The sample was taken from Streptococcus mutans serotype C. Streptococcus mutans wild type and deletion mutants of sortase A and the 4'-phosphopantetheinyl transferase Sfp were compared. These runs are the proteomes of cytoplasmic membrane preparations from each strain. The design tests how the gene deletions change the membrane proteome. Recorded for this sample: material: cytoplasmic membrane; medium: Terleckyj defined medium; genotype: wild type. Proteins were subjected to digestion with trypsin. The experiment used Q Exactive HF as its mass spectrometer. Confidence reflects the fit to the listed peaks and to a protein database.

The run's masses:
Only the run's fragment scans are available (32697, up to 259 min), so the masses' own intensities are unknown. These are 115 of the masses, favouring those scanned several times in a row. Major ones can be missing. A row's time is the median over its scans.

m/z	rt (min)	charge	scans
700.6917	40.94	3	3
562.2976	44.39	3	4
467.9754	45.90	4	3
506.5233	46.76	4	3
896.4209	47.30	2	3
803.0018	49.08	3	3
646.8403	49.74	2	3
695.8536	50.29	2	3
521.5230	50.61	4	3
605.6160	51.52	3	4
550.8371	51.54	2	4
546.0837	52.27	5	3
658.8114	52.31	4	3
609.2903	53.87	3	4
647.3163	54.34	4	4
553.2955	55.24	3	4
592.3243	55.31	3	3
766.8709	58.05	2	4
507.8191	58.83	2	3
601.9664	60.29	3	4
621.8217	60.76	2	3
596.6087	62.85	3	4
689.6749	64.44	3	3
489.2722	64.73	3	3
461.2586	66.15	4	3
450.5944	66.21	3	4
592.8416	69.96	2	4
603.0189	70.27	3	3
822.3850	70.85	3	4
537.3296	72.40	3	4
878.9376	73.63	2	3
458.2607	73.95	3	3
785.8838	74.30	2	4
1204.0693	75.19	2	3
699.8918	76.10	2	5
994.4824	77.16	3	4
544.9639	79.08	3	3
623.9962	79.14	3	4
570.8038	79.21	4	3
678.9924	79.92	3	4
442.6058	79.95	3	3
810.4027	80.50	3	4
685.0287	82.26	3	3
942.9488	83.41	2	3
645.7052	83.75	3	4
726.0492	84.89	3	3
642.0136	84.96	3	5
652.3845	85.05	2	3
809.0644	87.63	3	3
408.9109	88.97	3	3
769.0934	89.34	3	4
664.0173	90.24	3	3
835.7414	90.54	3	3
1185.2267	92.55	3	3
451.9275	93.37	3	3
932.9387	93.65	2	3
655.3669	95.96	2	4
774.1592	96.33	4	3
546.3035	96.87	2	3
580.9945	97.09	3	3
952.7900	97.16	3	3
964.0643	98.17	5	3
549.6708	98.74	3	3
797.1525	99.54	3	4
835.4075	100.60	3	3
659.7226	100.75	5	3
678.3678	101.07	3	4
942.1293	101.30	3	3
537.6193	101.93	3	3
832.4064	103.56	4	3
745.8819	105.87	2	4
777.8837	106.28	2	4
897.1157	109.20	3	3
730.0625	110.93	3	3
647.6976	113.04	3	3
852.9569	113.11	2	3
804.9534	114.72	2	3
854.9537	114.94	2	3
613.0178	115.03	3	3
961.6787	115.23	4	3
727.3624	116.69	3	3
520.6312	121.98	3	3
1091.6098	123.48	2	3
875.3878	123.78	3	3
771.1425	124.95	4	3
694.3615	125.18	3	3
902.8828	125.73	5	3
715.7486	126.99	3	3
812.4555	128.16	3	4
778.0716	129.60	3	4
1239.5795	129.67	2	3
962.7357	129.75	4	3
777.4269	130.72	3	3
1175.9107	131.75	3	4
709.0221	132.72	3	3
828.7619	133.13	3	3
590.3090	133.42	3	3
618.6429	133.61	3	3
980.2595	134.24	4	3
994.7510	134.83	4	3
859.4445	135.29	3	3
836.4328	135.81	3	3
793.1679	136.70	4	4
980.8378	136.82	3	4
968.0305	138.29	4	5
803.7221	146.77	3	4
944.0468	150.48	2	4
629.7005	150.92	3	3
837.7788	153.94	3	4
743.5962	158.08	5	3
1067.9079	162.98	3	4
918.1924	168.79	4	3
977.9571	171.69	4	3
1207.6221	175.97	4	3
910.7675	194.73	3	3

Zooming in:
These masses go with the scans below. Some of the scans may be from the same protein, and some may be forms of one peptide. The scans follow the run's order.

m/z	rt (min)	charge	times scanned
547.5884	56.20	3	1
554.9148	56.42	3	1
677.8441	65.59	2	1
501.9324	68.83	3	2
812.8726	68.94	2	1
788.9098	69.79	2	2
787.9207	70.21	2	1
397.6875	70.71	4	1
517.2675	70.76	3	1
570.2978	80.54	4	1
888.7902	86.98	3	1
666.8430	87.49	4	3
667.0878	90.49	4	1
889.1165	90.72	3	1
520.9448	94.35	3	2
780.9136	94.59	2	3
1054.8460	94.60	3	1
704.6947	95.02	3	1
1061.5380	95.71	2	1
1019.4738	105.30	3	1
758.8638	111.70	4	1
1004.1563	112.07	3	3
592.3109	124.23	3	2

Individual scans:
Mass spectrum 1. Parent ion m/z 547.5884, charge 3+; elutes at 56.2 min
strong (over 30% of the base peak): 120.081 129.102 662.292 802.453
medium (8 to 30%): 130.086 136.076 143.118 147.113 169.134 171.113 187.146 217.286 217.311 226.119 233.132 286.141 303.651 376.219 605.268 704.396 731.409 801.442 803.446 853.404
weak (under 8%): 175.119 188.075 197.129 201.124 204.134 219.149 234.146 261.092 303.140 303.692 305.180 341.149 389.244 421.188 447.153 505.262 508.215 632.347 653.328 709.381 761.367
Potential peptides:
1. MEGEVLEGGSFEAASK: very high
Fragment ions:
| m/z | ion |
|---|---|
| 147.113 | y1 |
| 234.146 | y2 |
| 305.180 | y3 |
| 376.219 | y4 |
| 505.262 | y5 |
| 853.404 | y9 |
| 261.092 | b2 |
| 447.153 | b4 |
| 129.102 | y1-H2O |
| 130.086 | y1-NH3 |
| 653.328 | y13-H2O++ |
| 286.141 | GEV internal |
| 120.081 | immonium F |

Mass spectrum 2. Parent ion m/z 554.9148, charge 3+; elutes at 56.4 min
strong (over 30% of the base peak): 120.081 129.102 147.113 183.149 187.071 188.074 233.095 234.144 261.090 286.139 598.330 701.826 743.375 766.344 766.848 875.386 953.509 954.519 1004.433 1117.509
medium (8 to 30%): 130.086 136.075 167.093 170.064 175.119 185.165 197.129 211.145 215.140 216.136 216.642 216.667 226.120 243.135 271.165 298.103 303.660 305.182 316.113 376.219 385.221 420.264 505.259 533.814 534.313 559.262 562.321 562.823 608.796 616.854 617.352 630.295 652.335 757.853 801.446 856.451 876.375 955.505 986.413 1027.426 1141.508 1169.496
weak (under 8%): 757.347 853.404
Compared with scan 1, the neutral mass is about 21.98 Da heavier. Recurring here: that scan's b2, y1, y2, y3, y4, y5 and y9.
Potential peptides:
1. MEGEVLEGGSFEAASK with a sodium ion in place of a proton (+21.982 Da); the site is not settled: high
Fragment ions:
| m/z | ion |
|---|---|
| 147.113 | y1 |
| 234.144 | y2 |
| 305.182 | y3 |
| 376.219 | y4 |
| 505.259 | y5 |
| 652.335 | y6 |
| 853.404 | y9 |
| 1004.433 | y10 |
| 1117.509 | y11 |
| 559.262 | y11++ |
| 608.796 | y12++ |
| 701.826 | y14++ |
| 766.344 | y15++ |
| 261.090 | b2 |
| 129.102 | y1-H2O |
| 130.086 | y1-NH3 |
| 216.136 | y2-H2O |
| 986.413 | y10-H2O |
| 757.347 | y15-H2O++ |
| 233.095 | a2 |
| 286.139 | GEV internal |
| 298.103 | EGE-H2O internal |
| 316.113 | EGE internal |
| 120.081 | immonium F |
| 766.848 | y15++ isotope |

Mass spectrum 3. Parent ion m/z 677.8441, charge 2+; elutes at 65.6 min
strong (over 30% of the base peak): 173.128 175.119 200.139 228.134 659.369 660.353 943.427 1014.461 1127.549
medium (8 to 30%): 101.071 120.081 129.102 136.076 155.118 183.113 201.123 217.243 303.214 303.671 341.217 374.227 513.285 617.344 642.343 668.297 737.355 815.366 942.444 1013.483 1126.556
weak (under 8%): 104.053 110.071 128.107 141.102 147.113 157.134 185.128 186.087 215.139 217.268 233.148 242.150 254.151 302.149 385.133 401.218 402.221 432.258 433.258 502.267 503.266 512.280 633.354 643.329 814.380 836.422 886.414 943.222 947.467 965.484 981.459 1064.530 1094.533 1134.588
Potential peptides:
1. NIIAGAFGYSGQ[Deamidated]R: high
Fragment ions:
| m/z | ion |
|---|---|
| 175.119 | y1 |
| 668.297 | y6 |
| 815.366 | y7 |
| 886.414 | y8 |
| 943.427 | y9 |
| 1014.461 | y10 |
| 1127.549 | y11 |
| 228.134 | b2 |
| 341.217 | b3 |
| 200.139 | a2 |
| 157.134 | IA-CO internal |
| 185.128 | IA internal |
| 242.150 | IAG internal |
| 120.081 | immonium F |
| 136.076 | immonium Y |

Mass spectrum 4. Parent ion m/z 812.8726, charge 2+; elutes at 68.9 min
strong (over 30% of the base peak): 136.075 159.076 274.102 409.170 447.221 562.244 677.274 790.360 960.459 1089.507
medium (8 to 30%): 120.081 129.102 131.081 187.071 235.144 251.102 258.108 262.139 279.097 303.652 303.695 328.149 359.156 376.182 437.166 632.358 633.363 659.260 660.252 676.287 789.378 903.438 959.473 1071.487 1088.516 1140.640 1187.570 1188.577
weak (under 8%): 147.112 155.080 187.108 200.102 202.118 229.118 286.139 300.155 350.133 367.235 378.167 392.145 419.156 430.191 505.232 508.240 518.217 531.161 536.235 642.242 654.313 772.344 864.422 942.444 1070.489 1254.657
Potential peptides:
1. SADYVEGLIN[Deamidated]DANDK: very high
Fragment ions:
| m/z | ion |
|---|---|
| 147.112 | y1 |
| 262.139 | y2 |
| 376.182 | y3 |
| 447.221 | y4 |
| 562.244 | y5 |
| 677.274 | y6 |
| 790.360 | y7 |
| 903.438 | y8 |
| 960.459 | y9 |
| 1089.507 | y10 |
| 1188.577 | y11 |
| 159.076 | b2 |
| 274.102 | b3 |
| 437.166 | b4 |
| 536.235 | b5 |
| 129.102 | y1-H2O |
| 359.156 | y3-NH3 |
| 430.191 | y4-NH3 |
| 659.260 | y6-H2O |
| 660.252 | y6-NH3 |
| 772.344 | y7-H2O |
| 942.444 | y9-H2O |
| 1071.487 | y10-H2O |
| 419.156 | b4-H2O |
| 518.217 | b5-H2O |
| 131.081 | a2 |
| 409.170 | a4 |
| 508.240 | a5 |
| 187.071 | AD internal |
| 229.118 | VE internal |
| 251.102 | DY-CO internal |
| 279.097 | DY internal |
| 286.139 | VEG internal |
| 300.155 | EGL internal |
| 350.133 | ADY internal |
| 378.167 | DYV internal |
| 136.075 | immonium Y |

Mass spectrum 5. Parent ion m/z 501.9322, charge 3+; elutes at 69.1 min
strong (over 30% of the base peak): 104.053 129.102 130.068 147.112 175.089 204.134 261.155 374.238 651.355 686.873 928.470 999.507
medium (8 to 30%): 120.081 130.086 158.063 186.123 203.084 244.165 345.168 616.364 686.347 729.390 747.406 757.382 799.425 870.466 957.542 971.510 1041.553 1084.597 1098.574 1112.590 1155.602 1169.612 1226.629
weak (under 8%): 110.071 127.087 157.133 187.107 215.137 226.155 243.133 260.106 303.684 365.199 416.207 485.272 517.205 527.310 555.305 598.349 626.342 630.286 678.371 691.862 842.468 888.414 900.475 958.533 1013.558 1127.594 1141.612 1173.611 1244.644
Potential peptides:
1. MAGMRPIMLELGGK: very high
Fragment ions:
| m/z | ion |
|---|---|
| 147.112 | y1 |
| 204.134 | y2 |
| 261.155 | y3 |
| 374.238 | y4 |
| 616.364 | y6 |
| 747.406 | y7 |
| 957.542 | y9 |
| 651.355 | y12++ |
| 686.873 | y13++ |
| 203.084 | b2 |
| 260.106 | b3 |
| 757.382 | b7 |
| 888.414 | b8 |
| 129.102 | y1-H2O |
| 130.086 | y1-NH3 |
| 186.123 | y2-H2O |
| 187.107 | y2-NH3 |
| 485.272 | y5-H2O |
| 598.349 | y6-H2O |
| 729.390 | y7-H2O |
| 365.199 | y7-H2O++ |
| 175.089 | a2 |
| 215.137 | LE-CO internal |
| 243.133 | LE internal |
| 345.168 | GMR internal |
| 416.207 | AGMR internal |
| 104.053 | immonium M |

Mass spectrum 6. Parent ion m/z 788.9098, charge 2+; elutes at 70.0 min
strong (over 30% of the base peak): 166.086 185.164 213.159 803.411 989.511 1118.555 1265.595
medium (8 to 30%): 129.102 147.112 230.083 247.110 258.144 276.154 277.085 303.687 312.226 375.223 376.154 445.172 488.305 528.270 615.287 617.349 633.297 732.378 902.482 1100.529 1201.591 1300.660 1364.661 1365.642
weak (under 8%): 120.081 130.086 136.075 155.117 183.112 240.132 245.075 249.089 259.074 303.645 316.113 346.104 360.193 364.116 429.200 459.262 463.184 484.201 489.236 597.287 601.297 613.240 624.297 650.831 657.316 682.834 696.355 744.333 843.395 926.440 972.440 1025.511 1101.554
Potential peptides:
1. VLVM[Oxidation]ESVADELVEK: very high
Fragment ions:
| m/z | ion |
|---|---|
| 147.112 | y1 |
| 276.154 | y2 |
| 375.223 | y3 |
| 488.305 | y4 |
| 617.349 | y5 |
| 732.378 | y6 |
| 803.411 | y7 |
| 902.482 | y8 |
| 989.511 | y9 |
| 1118.555 | y10 |
| 1265.595 | y11 |
| 633.297 | y11++ |
| 1364.661 | y12 |
| 682.834 | y12++ |
| 213.159 | b2 |
| 312.226 | b3 |
| 459.262 | b4 |
| 129.102 | y1-H2O |
| 130.086 | y1-NH3 |
| 258.144 | y2-H2O |
| 1100.529 | y10-H2O |
| 1201.591 | y11-CH4SO |
| 601.297 | y11-CH4SO++ |
| 624.297 | y11-H2O++ |
| 1300.660 | y12-CH4SO |
| 650.831 | y12-CH4SO++ |
| 1025.511 | b10-CH4SO |
| 185.164 | a2 |
| 245.075 | DE internal |
| 247.110 | VM[Oxidation] internal |
| 249.089 | M[Oxidation]E-CO internal |
| 259.074 | M[Oxidation]E-H2O internal |
| 277.085 | M[Oxidation]E internal |
| 316.113 | ADE internal |
| 346.104 | M[Oxidation]ES-H2O internal |
| 360.193 | LVM[Oxidation] internal |
| 364.116 | M[Oxidation]ES internal |
| 376.154 | VM[Oxidation]E internal |
| 429.200 | ADEL internal |
| 463.184 | VM[Oxidation]ES internal |
| 489.236 | LVM[Oxidation]E internal |

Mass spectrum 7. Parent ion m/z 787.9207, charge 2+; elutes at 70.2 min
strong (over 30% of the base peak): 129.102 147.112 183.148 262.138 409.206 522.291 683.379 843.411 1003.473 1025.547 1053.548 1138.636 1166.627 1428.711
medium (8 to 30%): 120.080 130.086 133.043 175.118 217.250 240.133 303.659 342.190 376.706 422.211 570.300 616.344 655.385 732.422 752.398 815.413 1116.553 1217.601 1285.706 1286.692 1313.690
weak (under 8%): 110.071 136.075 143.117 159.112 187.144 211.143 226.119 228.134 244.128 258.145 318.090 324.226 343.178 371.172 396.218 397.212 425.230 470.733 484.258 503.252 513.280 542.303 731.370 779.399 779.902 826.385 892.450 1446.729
Potential peptides:
1. REGNLIC[Carbamidomethyl]PILFDK: very high
Fragment ions:
| m/z | ion |
|---|---|
| 147.112 | y1 |
| 262.138 | y2 |
| 409.206 | y3 |
| 522.291 | y4 |
| 732.422 | y6 |
| 892.450 | y7 |
| 570.300 | b5 |
| 683.379 | b6 |
| 342.190 | b6++ |
| 843.411 | b7 |
| 422.211 | b7++ |
| 470.733 | b8++ |
| 1053.548 | b9 |
| 1166.627 | b10 |
| 1313.690 | b11 |
| 1428.711 | b12 |
| 129.102 | y1-H2O |
| 130.086 | y1-NH3 |
| 244.128 | y2-H2O |
| 826.385 | b7-NH3 |
| 542.303 | a5 |
| 655.385 | a6 |
| 815.413 | a7 |
| 1025.547 | a9 |
| 1138.636 | a10 |
| 1285.706 | a11 |
| 779.399 | p-NH3++ |
| 183.148 | PI-CO internal |
| 211.143 | PI internal |
| 228.134 | NL internal |
| 324.226 | PIL internal |
| 371.172 | IC[Carbamidomethyl]P internal |
| 484.258 | LIC[Carbamidomethyl]P internal |
| 120.080 | immonium F |
| 133.043 | immonium C(cam) |
| 779.902 | p-NH3++ isotope |

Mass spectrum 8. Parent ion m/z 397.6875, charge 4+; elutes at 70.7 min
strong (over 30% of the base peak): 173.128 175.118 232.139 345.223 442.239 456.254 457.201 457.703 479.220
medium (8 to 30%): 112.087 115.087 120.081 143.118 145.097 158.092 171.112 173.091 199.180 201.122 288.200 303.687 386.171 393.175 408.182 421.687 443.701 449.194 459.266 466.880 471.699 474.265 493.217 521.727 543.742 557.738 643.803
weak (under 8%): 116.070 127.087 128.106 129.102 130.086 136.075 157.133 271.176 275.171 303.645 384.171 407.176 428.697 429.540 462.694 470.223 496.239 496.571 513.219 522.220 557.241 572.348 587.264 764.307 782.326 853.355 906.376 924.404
Potential peptides:
1. TAEIINYAAEEGLR with a calcium ion in place of two protons (+37.947 Da) (unlocalised): high
Fragment ions:
| m/z | ion |
|---|---|
| 175.118 | y1 |
| 288.200 | y2 |
| 345.223 | y3 |
| 474.265 | y4 |
| 587.264 | y10++ |
| 643.803 | y11++ |
| 173.091 | b2 |
| 158.092 | y1-NH3 |
| 271.176 | y2-NH3 |
| 456.254 | y4-H2O |
| 145.097 | a2 |
| 112.087 | immonium R-NH3 |
| 136.075 | immonium Y |

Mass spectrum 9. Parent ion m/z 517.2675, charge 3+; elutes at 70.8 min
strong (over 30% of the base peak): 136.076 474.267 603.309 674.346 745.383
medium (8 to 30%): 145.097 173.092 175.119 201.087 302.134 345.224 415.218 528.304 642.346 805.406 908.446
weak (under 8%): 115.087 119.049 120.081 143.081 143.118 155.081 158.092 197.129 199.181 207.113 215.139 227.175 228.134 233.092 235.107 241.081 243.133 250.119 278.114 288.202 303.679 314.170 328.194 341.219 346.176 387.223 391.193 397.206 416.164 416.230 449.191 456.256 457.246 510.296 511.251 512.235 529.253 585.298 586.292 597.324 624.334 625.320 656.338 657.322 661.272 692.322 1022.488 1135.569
Compared with scan 8, this peptide measures about 37.94 Da lighter. Shared peaks include scan 8's b2, y1, y2, y3 and y4.
Potential peptides:
1. TAEIINYAAEEGLR: very high
Fragment ions:
| m/z | ion |
|---|---|
| 175.119 | y1 |
| 288.202 | y2 |
| 345.224 | y3 |
| 474.267 | y4 |
| 603.309 | y5 |
| 674.346 | y6 |
| 745.383 | y7 |
| 908.446 | y8 |
| 1022.488 | y9 |
| 1135.569 | y10 |
| 173.092 | b2 |
| 302.134 | b3 |
| 415.218 | b4 |
| 528.304 | b5 |
| 642.346 | b6 |
| 805.406 | b7 |
| 158.092 | y1-NH3 |
| 328.194 | y3-NH3 |
| 456.256 | y4-H2O |
| 585.298 | y5-H2O |
| 656.338 | y6-H2O |
| 657.322 | y6-NH3 |
| 155.081 | b2-H2O |
| 397.206 | b4-H2O |
| 510.296 | b5-H2O |
| 624.334 | b6-H2O |
| 625.320 | b6-NH3 |
| 145.097 | a2 |
| 387.223 | a4 |
| 115.087 | AA-CO internal |
| 143.081 | AA internal |
| 199.181 | II-CO internal |
| 201.087 | AE internal |
| 207.113 | YA-CO internal |
| 215.139 | EI-CO internal |
| 227.175 | II internal |
| 228.134 | IN internal |
| 235.107 | YA internal |
| 243.133 | EI internal |
| 250.119 | NY-CO internal |
| 278.114 | NY internal |
| 314.170 | AEI internal |
| 341.219 | IIN internal |
| 136.076 | immonium Y |

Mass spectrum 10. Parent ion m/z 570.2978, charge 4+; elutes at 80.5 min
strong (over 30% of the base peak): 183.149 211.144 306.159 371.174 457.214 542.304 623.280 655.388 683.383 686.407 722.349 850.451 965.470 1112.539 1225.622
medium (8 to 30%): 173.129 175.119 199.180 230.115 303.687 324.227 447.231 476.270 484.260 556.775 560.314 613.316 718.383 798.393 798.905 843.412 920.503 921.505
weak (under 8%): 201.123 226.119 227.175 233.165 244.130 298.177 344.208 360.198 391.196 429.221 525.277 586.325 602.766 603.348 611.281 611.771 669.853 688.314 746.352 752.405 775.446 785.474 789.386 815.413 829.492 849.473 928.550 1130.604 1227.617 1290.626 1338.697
Relative to scan 7, the neutral mass is about 703.34 Da heavier. Shared peaks include that scan's b6 and b7. Moved by the same mass: that scan's y1 to 850.451 (y7 here), y2 to 965.470 (y8 here), y3 to 1112.539 (y9 here), y4 to 1225.622 (y10 here).
Potential peptides:
1. REGNLIC[Carbamidomethyl]PILFDKVTTDMR: very high
Fragment ions:
| m/z | ion |
|---|---|
| 175.119 | y1 |
| 306.159 | y2 |
| 623.280 | y5 |
| 722.349 | y6 |
| 850.451 | y7 |
| 965.470 | y8 |
| 1112.539 | y9 |
| 556.775 | y9++ |
| 1225.622 | y10 |
| 613.316 | y10++ |
| 1338.697 | y11 |
| 669.853 | y11++ |
| 718.383 | y12++ |
| 798.393 | y13++ |
| 457.214 | b4 |
| 683.383 | b6 |
| 843.412 | b7 |
| 789.386 | y13-H2O++ |
| 429.221 | a4 |
| 655.388 | a6 |
| 815.413 | a7 |
| 173.129 | VT-CO internal |
| 183.149 | PI-CO internal |
| 199.180 | LI-CO internal |
| 201.123 | VT internal |
| 211.144 | PI internal |
| 227.175 | LI internal |
| 244.130 | DK internal |
| 324.227 | PIL internal |
| 371.174 | IC[Carbamidomethyl]P internal |
| 391.196 | FDK internal |
| 484.260 | LIC[Carbamidomethyl]P internal |
| 586.325 | PILFD internal |
Apparently also in the isolation window: TQEDTLVAYPLSIEK [z=3] - b2 230.115, y4 476.270, y6 686.407, b6 688.314, y7 849.473, y8 920.503

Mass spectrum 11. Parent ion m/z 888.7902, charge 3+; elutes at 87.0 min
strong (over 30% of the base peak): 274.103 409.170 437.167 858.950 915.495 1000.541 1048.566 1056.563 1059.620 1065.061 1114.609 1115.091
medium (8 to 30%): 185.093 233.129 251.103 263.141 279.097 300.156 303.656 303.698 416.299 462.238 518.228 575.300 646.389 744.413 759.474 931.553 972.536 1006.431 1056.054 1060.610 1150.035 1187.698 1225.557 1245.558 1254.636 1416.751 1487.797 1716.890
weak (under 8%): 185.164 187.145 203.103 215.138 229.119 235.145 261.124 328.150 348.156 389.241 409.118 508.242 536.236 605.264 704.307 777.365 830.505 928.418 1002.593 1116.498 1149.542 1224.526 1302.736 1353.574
Compared with scan 4, this peptide measures about 1039.62 Da heavier. The peaks in common include scan 4's b3, b4 and b5. Moved by the same mass: scan 4's y6 to 1716.890 (y16 here).
Potential peptides:
1. SADYVEGLINDANDKGATALTEIKR: very high
Fragment ions:
| m/z | ion |
|---|---|
| 416.299 | y3 |
| 646.389 | y5 |
| 759.474 | y6 |
| 830.505 | y7 |
| 931.553 | y8 |
| 1002.593 | y9 |
| 1059.620 | y10 |
| 1187.698 | y11 |
| 1302.736 | y12 |
| 1487.797 | y14 |
| 744.413 | y14++ |
| 1716.890 | y16 |
| 858.950 | y16++ |
| 915.495 | y17++ |
| 1000.541 | y19++ |
| 1065.061 | y20++ |
| 1114.609 | y21++ |
| 274.103 | b3 |
| 437.167 | b4 |
| 536.236 | b5 |
| 1056.054 | y20-H2O++ |
| 1056.563 | y20-NH3++ |
| 518.228 | b5-H2O |
| 409.170 | a4 |
| 508.242 | a5 |
| 187.145 | LT-CO internal |
| 215.138 | LT internal |
| 229.119 | VE internal |
| 235.145 | YV-CO internal |
| 251.103 | DY-CO internal |
| 263.141 | YV internal |
| 279.097 | DY internal |
| 300.156 | EGL internal |

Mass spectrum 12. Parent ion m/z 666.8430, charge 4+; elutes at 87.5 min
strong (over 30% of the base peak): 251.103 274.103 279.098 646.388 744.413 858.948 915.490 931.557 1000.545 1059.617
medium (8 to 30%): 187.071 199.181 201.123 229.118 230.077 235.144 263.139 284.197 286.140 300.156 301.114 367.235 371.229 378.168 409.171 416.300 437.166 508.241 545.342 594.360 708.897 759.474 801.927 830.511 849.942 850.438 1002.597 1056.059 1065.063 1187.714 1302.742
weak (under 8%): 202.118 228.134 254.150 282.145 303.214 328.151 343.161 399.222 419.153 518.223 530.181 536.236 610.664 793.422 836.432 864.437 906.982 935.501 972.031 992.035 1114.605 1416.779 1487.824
The same neutral mass as scan 11, at another charge. Shared peaks include that scan's y12, y14, y14++, y16++, y17++, y19++, y20++ and y21++.
Potential peptides:
1. SADYVEGLINDANDKGATALTEIKR: very high
Fragment ions:
| m/z | ion |
|---|---|
| 303.214 | y2 |
| 416.300 | y3 |
| 545.342 | y4 |
| 646.388 | y5 |
| 759.474 | y6 |
| 830.511 | y7 |
| 931.557 | y8 |
| 1002.597 | y9 |
| 1059.617 | y10 |
| 1187.714 | y11 |
| 594.360 | y11++ |
| 1302.742 | y12 |
| 1416.779 | y13 |
| 708.897 | y13++ |
| 1487.824 | y14 |
| 744.413 | y14++ |
| 801.927 | y15++ |
| 858.948 | y16++ |
| 915.490 | y17++ |
| 610.664 | y17+++ |
| 972.031 | y18++ |
| 1000.545 | y19++ |
| 1065.063 | y20++ |
| 1114.605 | y21++ |
| 274.103 | b3 |
| 437.166 | b4 |
| 536.236 | b5 |
| 849.942 | y16-H2O++ |
| 850.438 | y16-NH3++ |
| 906.982 | y17-NH3++ |
| 992.035 | y19-NH3++ |
| 1056.059 | y20-H2O++ |
| 419.153 | b4-H2O |
| 518.223 | b5-H2O |
| 409.171 | a4 |
| 508.241 | a5 |
| 187.071 | AD internal |
| 201.123 | VE-CO internal |
| 228.134 | IN internal |
| 229.118 | VE internal |
| 230.077 | ND internal |
| 235.144 | YV-CO internal |
| 251.103 | DY-CO internal |
| 263.139 | YV internal |
| 279.098 | DY internal |
| 282.145 | EGL-H2O internal |
| 284.197 | GLI internal |
| 286.140 | VEG internal |
| 300.156 | EGL internal |
| 301.114 | NDA internal |
| 343.161 | IND internal |
| 371.229 | EIK internal |
| 378.168 | DYV internal |
| 399.222 | VEGL internal |

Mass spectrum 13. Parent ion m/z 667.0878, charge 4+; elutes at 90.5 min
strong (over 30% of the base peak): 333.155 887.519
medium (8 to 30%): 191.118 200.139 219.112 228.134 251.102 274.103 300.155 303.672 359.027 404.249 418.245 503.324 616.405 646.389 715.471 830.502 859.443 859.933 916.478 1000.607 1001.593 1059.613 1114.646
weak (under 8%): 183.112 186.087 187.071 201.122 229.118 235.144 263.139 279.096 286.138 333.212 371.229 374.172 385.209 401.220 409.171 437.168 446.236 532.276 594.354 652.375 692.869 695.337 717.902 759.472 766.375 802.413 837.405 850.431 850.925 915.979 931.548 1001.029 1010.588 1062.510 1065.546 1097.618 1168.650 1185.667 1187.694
Relative to scan 11, this peptide measures about 0.97 Da heavier. The peaks in common include that scan's b3, b4, y5, y6, y7, y8, y10 and y11. Shifted by that mass, divided by the ion's charge: that scan's y16++ to 859.443, y17++ to 915.979, y19++ to 1001.029, y20++ to 1065.546.
Potential peptides:
1. SADYVEGLINDAN[Deamidated]DKGATALTEIKR: high
Fragment ions:
| m/z | ion |
|---|---|
| 646.389 | y5 |
| 759.472 | y6 |
| 830.502 | y7 |
| 931.548 | y8 |
| 1059.613 | y10 |
| 1187.694 | y11 |
| 594.354 | y11++ |
| 802.413 | y15++ |
| 859.443 | y16++ |
| 915.979 | y17++ |
| 1001.029 | y19++ |
| 1065.546 | y20++ |
| 274.103 | b3 |
| 437.168 | b4 |
| 1062.510 | b10 |
| 200.139 | y3-NH3++ |
| 371.229 | y6-H2O++ |
| 850.431 | y16-H2O++ |
| 850.925 | y16-NH3++ |
| 409.171 | a4 |
| 286.138 | VEG internal |
| 300.155 | EGL internal |
| 916.478 | y17++ isotope |

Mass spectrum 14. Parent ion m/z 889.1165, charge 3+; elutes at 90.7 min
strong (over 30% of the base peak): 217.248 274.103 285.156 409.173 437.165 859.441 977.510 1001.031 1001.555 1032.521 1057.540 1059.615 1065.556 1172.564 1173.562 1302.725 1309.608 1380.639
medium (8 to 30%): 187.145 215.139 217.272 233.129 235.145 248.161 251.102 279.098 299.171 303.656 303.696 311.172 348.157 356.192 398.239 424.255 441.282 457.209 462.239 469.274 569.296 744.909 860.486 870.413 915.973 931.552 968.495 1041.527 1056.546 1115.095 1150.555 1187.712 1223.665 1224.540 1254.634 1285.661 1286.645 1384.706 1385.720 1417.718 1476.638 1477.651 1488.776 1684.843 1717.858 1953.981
Same neutral mass as scan 13, in a different charge state and at about the same time. The peaks in common include that scan's b4, y8, y10, y11, y16++, y17++, y19++ and y20++.
Potential peptides:
1. SADYVEGLINDAN[Deamidated]DKGATALTEIKR: high
Fragment ions:
| m/z | ion |
|---|---|
| 931.552 | y8 |
| 1059.615 | y10 |
| 1187.712 | y11 |
| 1302.725 | y12 |
| 1488.776 | y14 |
| 744.909 | y14++ |
| 1717.858 | y16 |
| 859.441 | y16++ |
| 915.973 | y17++ |
| 1001.031 | y19++ |
| 1065.556 | y20++ |
| 1115.095 | y21++ |
| 274.103 | b3 |
| 437.165 | b4 |
| 1056.546 | y20-H2O++ |
| 1173.562 | b23-NH3++ |
| 409.173 | a4 |
| 398.239 | GLIN internal |

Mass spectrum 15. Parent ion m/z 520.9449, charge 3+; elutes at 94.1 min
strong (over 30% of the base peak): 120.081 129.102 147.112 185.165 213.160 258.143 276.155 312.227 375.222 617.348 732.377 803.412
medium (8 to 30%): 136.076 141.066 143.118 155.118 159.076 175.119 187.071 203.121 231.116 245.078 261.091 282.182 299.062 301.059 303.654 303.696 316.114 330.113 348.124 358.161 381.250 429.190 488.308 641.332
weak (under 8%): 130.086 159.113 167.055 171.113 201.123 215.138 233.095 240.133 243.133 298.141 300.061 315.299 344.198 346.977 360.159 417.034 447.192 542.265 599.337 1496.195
Against scan 6, this peptide measures about 15.99 Da lighter. Shared peaks include scan 6's b3, y1, y2, y3, y4, y5, y6 and y7.
Potential peptides:
1. VLVMESVADELVEK: very high
Fragment ions:
| m/z | ion |
|---|---|
| 147.112 | y1 |
| 276.155 | y2 |
| 375.222 | y3 |
| 488.308 | y4 |
| 617.348 | y5 |
| 732.377 | y6 |
| 803.412 | y7 |
| 213.160 | b2 |
| 312.227 | b3 |
| 129.102 | y1-H2O |
| 130.086 | y1-NH3 |
| 258.143 | y2-H2O |
| 599.337 | y5-H2O |
| 641.332 | b6-H2O |
| 185.165 | a2 |
| 143.118 | VA-CO internal |
| 159.076 | AD-CO internal |
| 171.113 | VA internal |
| 187.071 | AD internal |
| 203.121 | VM-CO internal |
| 215.138 | EL-CO internal |
| 231.116 | VM internal |
| 233.095 | ME-CO internal |
| 243.133 | EL internal |
| 245.078 | DE internal |
| 261.091 | ME internal |
| 316.114 | ADE internal |
| 330.113 | MES-H2O internal |
| 344.198 | LVM internal |
| 348.124 | MES internal |
| 358.161 | DEL internal |
| 360.159 | VME internal |
| 447.192 | VMES internal |

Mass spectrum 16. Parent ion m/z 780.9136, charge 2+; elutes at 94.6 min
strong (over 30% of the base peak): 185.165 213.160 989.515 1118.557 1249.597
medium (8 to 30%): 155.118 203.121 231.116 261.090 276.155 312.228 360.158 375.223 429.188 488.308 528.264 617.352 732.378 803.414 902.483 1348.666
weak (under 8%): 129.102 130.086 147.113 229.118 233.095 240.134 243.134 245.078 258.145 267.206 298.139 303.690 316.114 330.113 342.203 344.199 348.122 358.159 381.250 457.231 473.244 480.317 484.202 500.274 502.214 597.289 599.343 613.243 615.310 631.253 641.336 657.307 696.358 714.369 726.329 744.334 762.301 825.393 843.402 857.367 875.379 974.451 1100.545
Same neutral mass as scan 15, in a different charge state. The peaks in common include that scan's b3, y1, y2, y3, y4, y5, y6 and y7.
Potential peptides:
1. VLVMESVADELVEK: very high
Fragment ions:
| m/z | ion |
|---|---|
| 147.113 | y1 |
| 276.155 | y2 |
| 375.223 | y3 |
| 488.308 | y4 |
| 617.352 | y5 |
| 732.378 | y6 |
| 803.414 | y7 |
| 902.483 | y8 |
| 989.515 | y9 |
| 1118.557 | y10 |
| 1249.597 | y11 |
| 1348.666 | y12 |
| 213.160 | b2 |
| 312.228 | b3 |
| 129.102 | y1-H2O |
| 130.086 | y1-NH3 |
| 258.145 | y2-H2O |
| 599.343 | y5-H2O |
| 714.369 | y6-H2O |
| 1100.545 | y10-H2O |
| 641.336 | b6-H2O |
| 185.165 | a2 |
| 203.121 | VM-CO internal |
| 229.118 | VE internal |
| 231.116 | VM internal |
| 233.095 | ME-CO internal |
| 243.134 | EL internal |
| 245.078 | DE internal |
| 261.090 | ME internal |
| 316.114 | ADE internal |
| 330.113 | MES-H2O internal |
| 342.203 | ELV internal |
| 344.199 | LVM internal |
| 348.122 | MES internal |
| 358.159 | DEL internal |
| 360.158 | VME internal |
| 457.231 | DELV internal |
| 473.244 | LVME internal |

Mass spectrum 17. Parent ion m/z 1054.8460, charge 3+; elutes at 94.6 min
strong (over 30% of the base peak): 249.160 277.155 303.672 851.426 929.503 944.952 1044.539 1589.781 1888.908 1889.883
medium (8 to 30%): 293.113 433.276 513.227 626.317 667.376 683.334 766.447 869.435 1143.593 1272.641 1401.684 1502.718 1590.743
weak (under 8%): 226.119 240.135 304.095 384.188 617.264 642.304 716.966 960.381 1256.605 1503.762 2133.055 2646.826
Potential peptides:
1. IYEPASGAELGSVPAMSTEEVDYVYASAKK: high
Fragment ions:
| m/z | ion |
|---|---|
| 433.276 | y4 |
| 667.376 | y6 |
| 766.447 | y7 |
| 929.503 | y8 |
| 1044.539 | y9 |
| 1143.593 | y10 |
| 1272.641 | y11 |
| 1401.684 | y12 |
| 1502.718 | y13 |
| 1589.781 | y14 |
| 1888.908 | y17 |
| 944.952 | y17++ |
| 277.155 | b2 |
| 1256.605 | b13-H2O |
| 249.160 | a2 |
| 293.113 | YE internal |
| 384.188 | PASGA internal |
| 513.227 | PASGAE internal |

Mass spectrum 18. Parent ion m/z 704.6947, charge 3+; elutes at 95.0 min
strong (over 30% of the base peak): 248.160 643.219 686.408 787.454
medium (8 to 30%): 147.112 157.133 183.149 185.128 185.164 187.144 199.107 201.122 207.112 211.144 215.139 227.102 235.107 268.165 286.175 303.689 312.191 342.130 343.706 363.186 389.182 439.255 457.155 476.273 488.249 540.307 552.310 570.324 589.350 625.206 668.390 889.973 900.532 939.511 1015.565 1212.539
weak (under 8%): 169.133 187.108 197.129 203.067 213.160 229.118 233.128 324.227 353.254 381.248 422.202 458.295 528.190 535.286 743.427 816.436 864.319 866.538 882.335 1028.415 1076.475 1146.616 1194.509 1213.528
Potential peptides:
1. ALTIGNPEDDADITPLIDTK: very high
Fragment ions:
| m/z | ion |
|---|---|
| 147.112 | y1 |
| 248.160 | y2 |
| 363.186 | y3 |
| 476.273 | y4 |
| 589.350 | y5 |
| 686.408 | y6 |
| 343.706 | y6++ |
| 787.454 | y7 |
| 900.532 | y8 |
| 1015.565 | y9 |
| 185.128 | b2 |
| 286.175 | b3 |
| 570.324 | b6 |
| 1212.539 | b12 |
| 668.390 | y6-H2O |
| 535.286 | y10-NH3++ |
| 268.165 | b3-H2O |
| 381.248 | b4-H2O |
| 552.310 | b6-H2O |
| 157.133 | a2 |
| 183.149 | PL-CO internal |
| 187.144 | LT-CO internal |
| 197.129 | LT-H2O internal |
| 199.107 | TP internal |
| 201.122 | DI-CO internal |
| 211.144 | PL internal |
| 215.139 | LT internal |
| 227.102 | PE internal |
| 229.118 | DI internal |
| 312.191 | ITP internal |
| 324.227 | PLI internal |
| 342.130 | PED internal |
| 439.255 | PLID internal |
| 457.155 | PEDD internal |
| 528.190 | PEDDA internal |
| 643.219 | PEDDAD internal |

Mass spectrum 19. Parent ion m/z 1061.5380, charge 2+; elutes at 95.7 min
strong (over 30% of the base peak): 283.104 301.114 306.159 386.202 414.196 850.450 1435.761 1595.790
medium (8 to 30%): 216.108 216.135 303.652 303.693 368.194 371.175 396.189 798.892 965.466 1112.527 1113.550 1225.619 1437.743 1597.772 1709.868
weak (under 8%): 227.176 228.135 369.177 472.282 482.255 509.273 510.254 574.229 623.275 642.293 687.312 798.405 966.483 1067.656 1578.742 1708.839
Against scan 10, the neutral mass is about 156.10 Da lighter. Shared peaks include scan 10's y2, y5, y7, y8, y9, y10 and y13++. Shifted by that mass: scan 10's b4 to 301.114 (b3 here), b7 to 687.312 (b6 here).
Potential peptides:
1. EGNLIC[Carbamidomethyl]PILFDKVTTDMR: very high
Fragment ions:
| m/z | ion |
|---|---|
| 306.159 | y2 |
| 623.275 | y5 |
| 850.450 | y7 |
| 965.466 | y8 |
| 1112.527 | y9 |
| 1225.619 | y10 |
| 1435.761 | y12 |
| 1595.790 | y13 |
| 798.405 | y13++ |
| 301.114 | b3 |
| 414.196 | b4 |
| 687.312 | b6 |
| 1578.742 | y13-NH3 |
| 283.104 | b3-H2O |
| 396.189 | b4-H2O |
| 509.273 | b5-H2O |
| 510.254 | b5-NH3 |
| 386.202 | a4 |
| 227.176 | LI internal |
| 228.135 | NL internal |
| 371.175 | IC[Carbamidomethyl]P internal |

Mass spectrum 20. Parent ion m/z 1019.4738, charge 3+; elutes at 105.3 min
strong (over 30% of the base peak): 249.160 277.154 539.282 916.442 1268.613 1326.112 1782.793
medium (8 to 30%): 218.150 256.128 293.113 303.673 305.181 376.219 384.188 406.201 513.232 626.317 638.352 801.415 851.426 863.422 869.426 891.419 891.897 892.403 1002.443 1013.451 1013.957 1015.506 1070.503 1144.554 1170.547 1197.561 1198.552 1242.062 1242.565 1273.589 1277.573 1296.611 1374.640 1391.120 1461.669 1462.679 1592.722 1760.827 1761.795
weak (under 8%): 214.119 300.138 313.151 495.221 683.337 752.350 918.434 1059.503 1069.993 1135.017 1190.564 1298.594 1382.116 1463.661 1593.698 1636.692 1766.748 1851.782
Potential peptides: no reliable match

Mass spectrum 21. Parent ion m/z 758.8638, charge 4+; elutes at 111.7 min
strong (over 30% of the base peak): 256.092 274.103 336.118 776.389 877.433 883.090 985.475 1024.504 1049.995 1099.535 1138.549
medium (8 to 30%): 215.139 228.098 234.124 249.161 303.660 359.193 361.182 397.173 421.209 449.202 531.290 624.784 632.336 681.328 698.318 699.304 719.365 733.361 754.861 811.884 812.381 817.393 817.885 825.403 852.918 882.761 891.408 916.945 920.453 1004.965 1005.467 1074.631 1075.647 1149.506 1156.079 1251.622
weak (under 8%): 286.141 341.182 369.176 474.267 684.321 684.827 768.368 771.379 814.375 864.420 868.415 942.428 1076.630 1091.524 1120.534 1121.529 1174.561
Potential peptides: unknown

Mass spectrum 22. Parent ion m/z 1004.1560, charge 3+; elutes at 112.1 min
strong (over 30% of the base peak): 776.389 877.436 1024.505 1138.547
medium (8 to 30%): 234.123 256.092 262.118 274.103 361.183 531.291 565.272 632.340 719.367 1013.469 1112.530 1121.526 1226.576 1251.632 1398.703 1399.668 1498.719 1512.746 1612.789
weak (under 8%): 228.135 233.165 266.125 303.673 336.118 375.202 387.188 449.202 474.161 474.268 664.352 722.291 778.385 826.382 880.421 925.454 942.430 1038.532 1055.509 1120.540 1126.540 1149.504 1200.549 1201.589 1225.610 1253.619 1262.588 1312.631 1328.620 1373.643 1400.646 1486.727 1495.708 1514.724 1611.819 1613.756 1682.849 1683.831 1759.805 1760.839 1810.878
Potential peptides:
1. GSEIGDYIVEHQAVNFINFTGSTGIGER: very high
Fragment ions:
| m/z | ion |
|---|---|
| 361.183 | y3 |
| 474.268 | y4 |
| 531.291 | y5 |
| 632.340 | y6 |
| 719.367 | y7 |
| 776.389 | y8 |
| 877.436 | y9 |
| 1024.505 | y10 |
| 1138.547 | y11 |
| 1251.632 | y12 |
| 1398.703 | y13 |
| 1512.746 | y14 |
| 1611.819 | y15 |
| 1682.849 | y16 |
| 1312.631 | y24++ |
| 274.103 | b3 |
| 387.188 | b4 |
| 722.291 | b7 |
| 1200.549 | b11 |
| 1328.620 | b12 |
| 1498.719 | b14 |
| 880.421 | b16++ |
| 1120.540 | y11-H2O |
| 1121.526 | y11-NH3 |
| 1495.708 | y14-NH3 |
| 256.092 | b3-H2O |
| 228.135 | IN internal |
| 234.123 | NF-CO internal |
| 262.118 | NF internal |
| 266.125 | HQ internal |
| 336.118 | GDY internal |
| 375.202 | NFI internal |
| 449.202 | IGDY internal |

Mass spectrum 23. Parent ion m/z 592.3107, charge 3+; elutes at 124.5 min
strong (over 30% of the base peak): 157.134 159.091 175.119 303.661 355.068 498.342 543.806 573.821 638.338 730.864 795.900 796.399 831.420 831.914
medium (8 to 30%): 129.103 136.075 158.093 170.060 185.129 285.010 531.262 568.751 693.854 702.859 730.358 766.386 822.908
Potential peptides:
1. LAWEEPFGPVLPIIR and a calcium ion in place of two protons (+37.947 Da), position not fixed by the fragments: low
Fragment ions:
| m/z | ion |
|---|---|
| 175.119 | y1 |
| 498.342 | y4 |
| 638.338 | y11++ |
| 702.859 | y12++ |
| 795.900 | y13++ |
| 831.420 | y14++ |
| 185.129 | b2 |
| 158.093 | y1-NH3 |
| 693.854 | y12-H2O++ |
| 822.908 | y14-NH3++ |
| 157.134 | a2 |
| 159.091 | immonium W |
| 796.399 | y13++ isotope |
| 831.914 | y14++ isotope |

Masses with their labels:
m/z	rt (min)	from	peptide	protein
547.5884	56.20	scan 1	MEGEVLEGGSFEAASK	gapN
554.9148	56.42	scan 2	MEGEVLEGGSFEAASK, carrying a sodium ion in place of a proton (+21.982 Da) at an undetermined site	gapN
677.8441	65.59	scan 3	NIIAGAFGYSGQ[Deamidated]R	gapN
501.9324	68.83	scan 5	MAGMRPIMLELGGK	gapN
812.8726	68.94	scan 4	SADYVEGLIN[Deamidated]DANDK	gapN
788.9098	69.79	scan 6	VLVM[Oxidation]ESVADELVEK	gapN
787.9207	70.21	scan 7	REGNLIC[Carbamidomethyl]PILFDK	gapN
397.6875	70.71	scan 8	TAEIINYAAEEGLR + a calcium ion in place of two protons (+37.947 Da) (site open)	gapN
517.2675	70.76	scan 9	TAEIINYAAEEGLR	gapN
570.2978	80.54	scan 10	REGNLIC[Carbamidomethyl]PILFDKVTTDMR	gapN
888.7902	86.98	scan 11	SADYVEGLINDANDKGATALTEIKR	a variant or close relative of gapN
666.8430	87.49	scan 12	SADYVEGLINDANDKGATALTEIKR	a variant or close relative of gapN
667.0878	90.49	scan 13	SADYVEGLINDAN[Deamidated]DKGATALTEIKR	a variant or close relative of gapN
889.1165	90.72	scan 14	SADYVEGLINDAN[Deamidated]DKGATALTEIKR	a variant or close relative of gapN
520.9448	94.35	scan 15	VLVMESVADELVEK	gapN
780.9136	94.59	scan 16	VLVMESVADELVEK	gapN
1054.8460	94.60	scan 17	IYEPASGAELGSVPAMSTEEVDYVYASAKK	gapN
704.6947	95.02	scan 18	ALTIGNPEDDADITPLIDTK	gapN
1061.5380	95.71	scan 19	EGNLIC[Carbamidomethyl]PILFDKVTTDMR	gapN
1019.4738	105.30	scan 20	no label	-
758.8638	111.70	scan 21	no label	-
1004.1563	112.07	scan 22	GSEIGDYIVEHQAVNFINFTGSTGIGER	gapN
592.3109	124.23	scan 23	LAWEEPFGPVLPIIR with a calcium ion in place of two protons (+37.947 Da); the site is not settled (only a guess)	gapN, if the peptide is right

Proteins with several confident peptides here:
- Scans 1, 2, 3, 4, 5, 6, 7, 8, 9, 10, 11, 12, 13, 14, 15, 16, 17, 18, 19 and 22: 13 peptides of NADP-dependent glyceraldehyde-3-phosphate dehydrogenase (gapN, Q59931) or of its close relatives. Scan 23 may belong here too.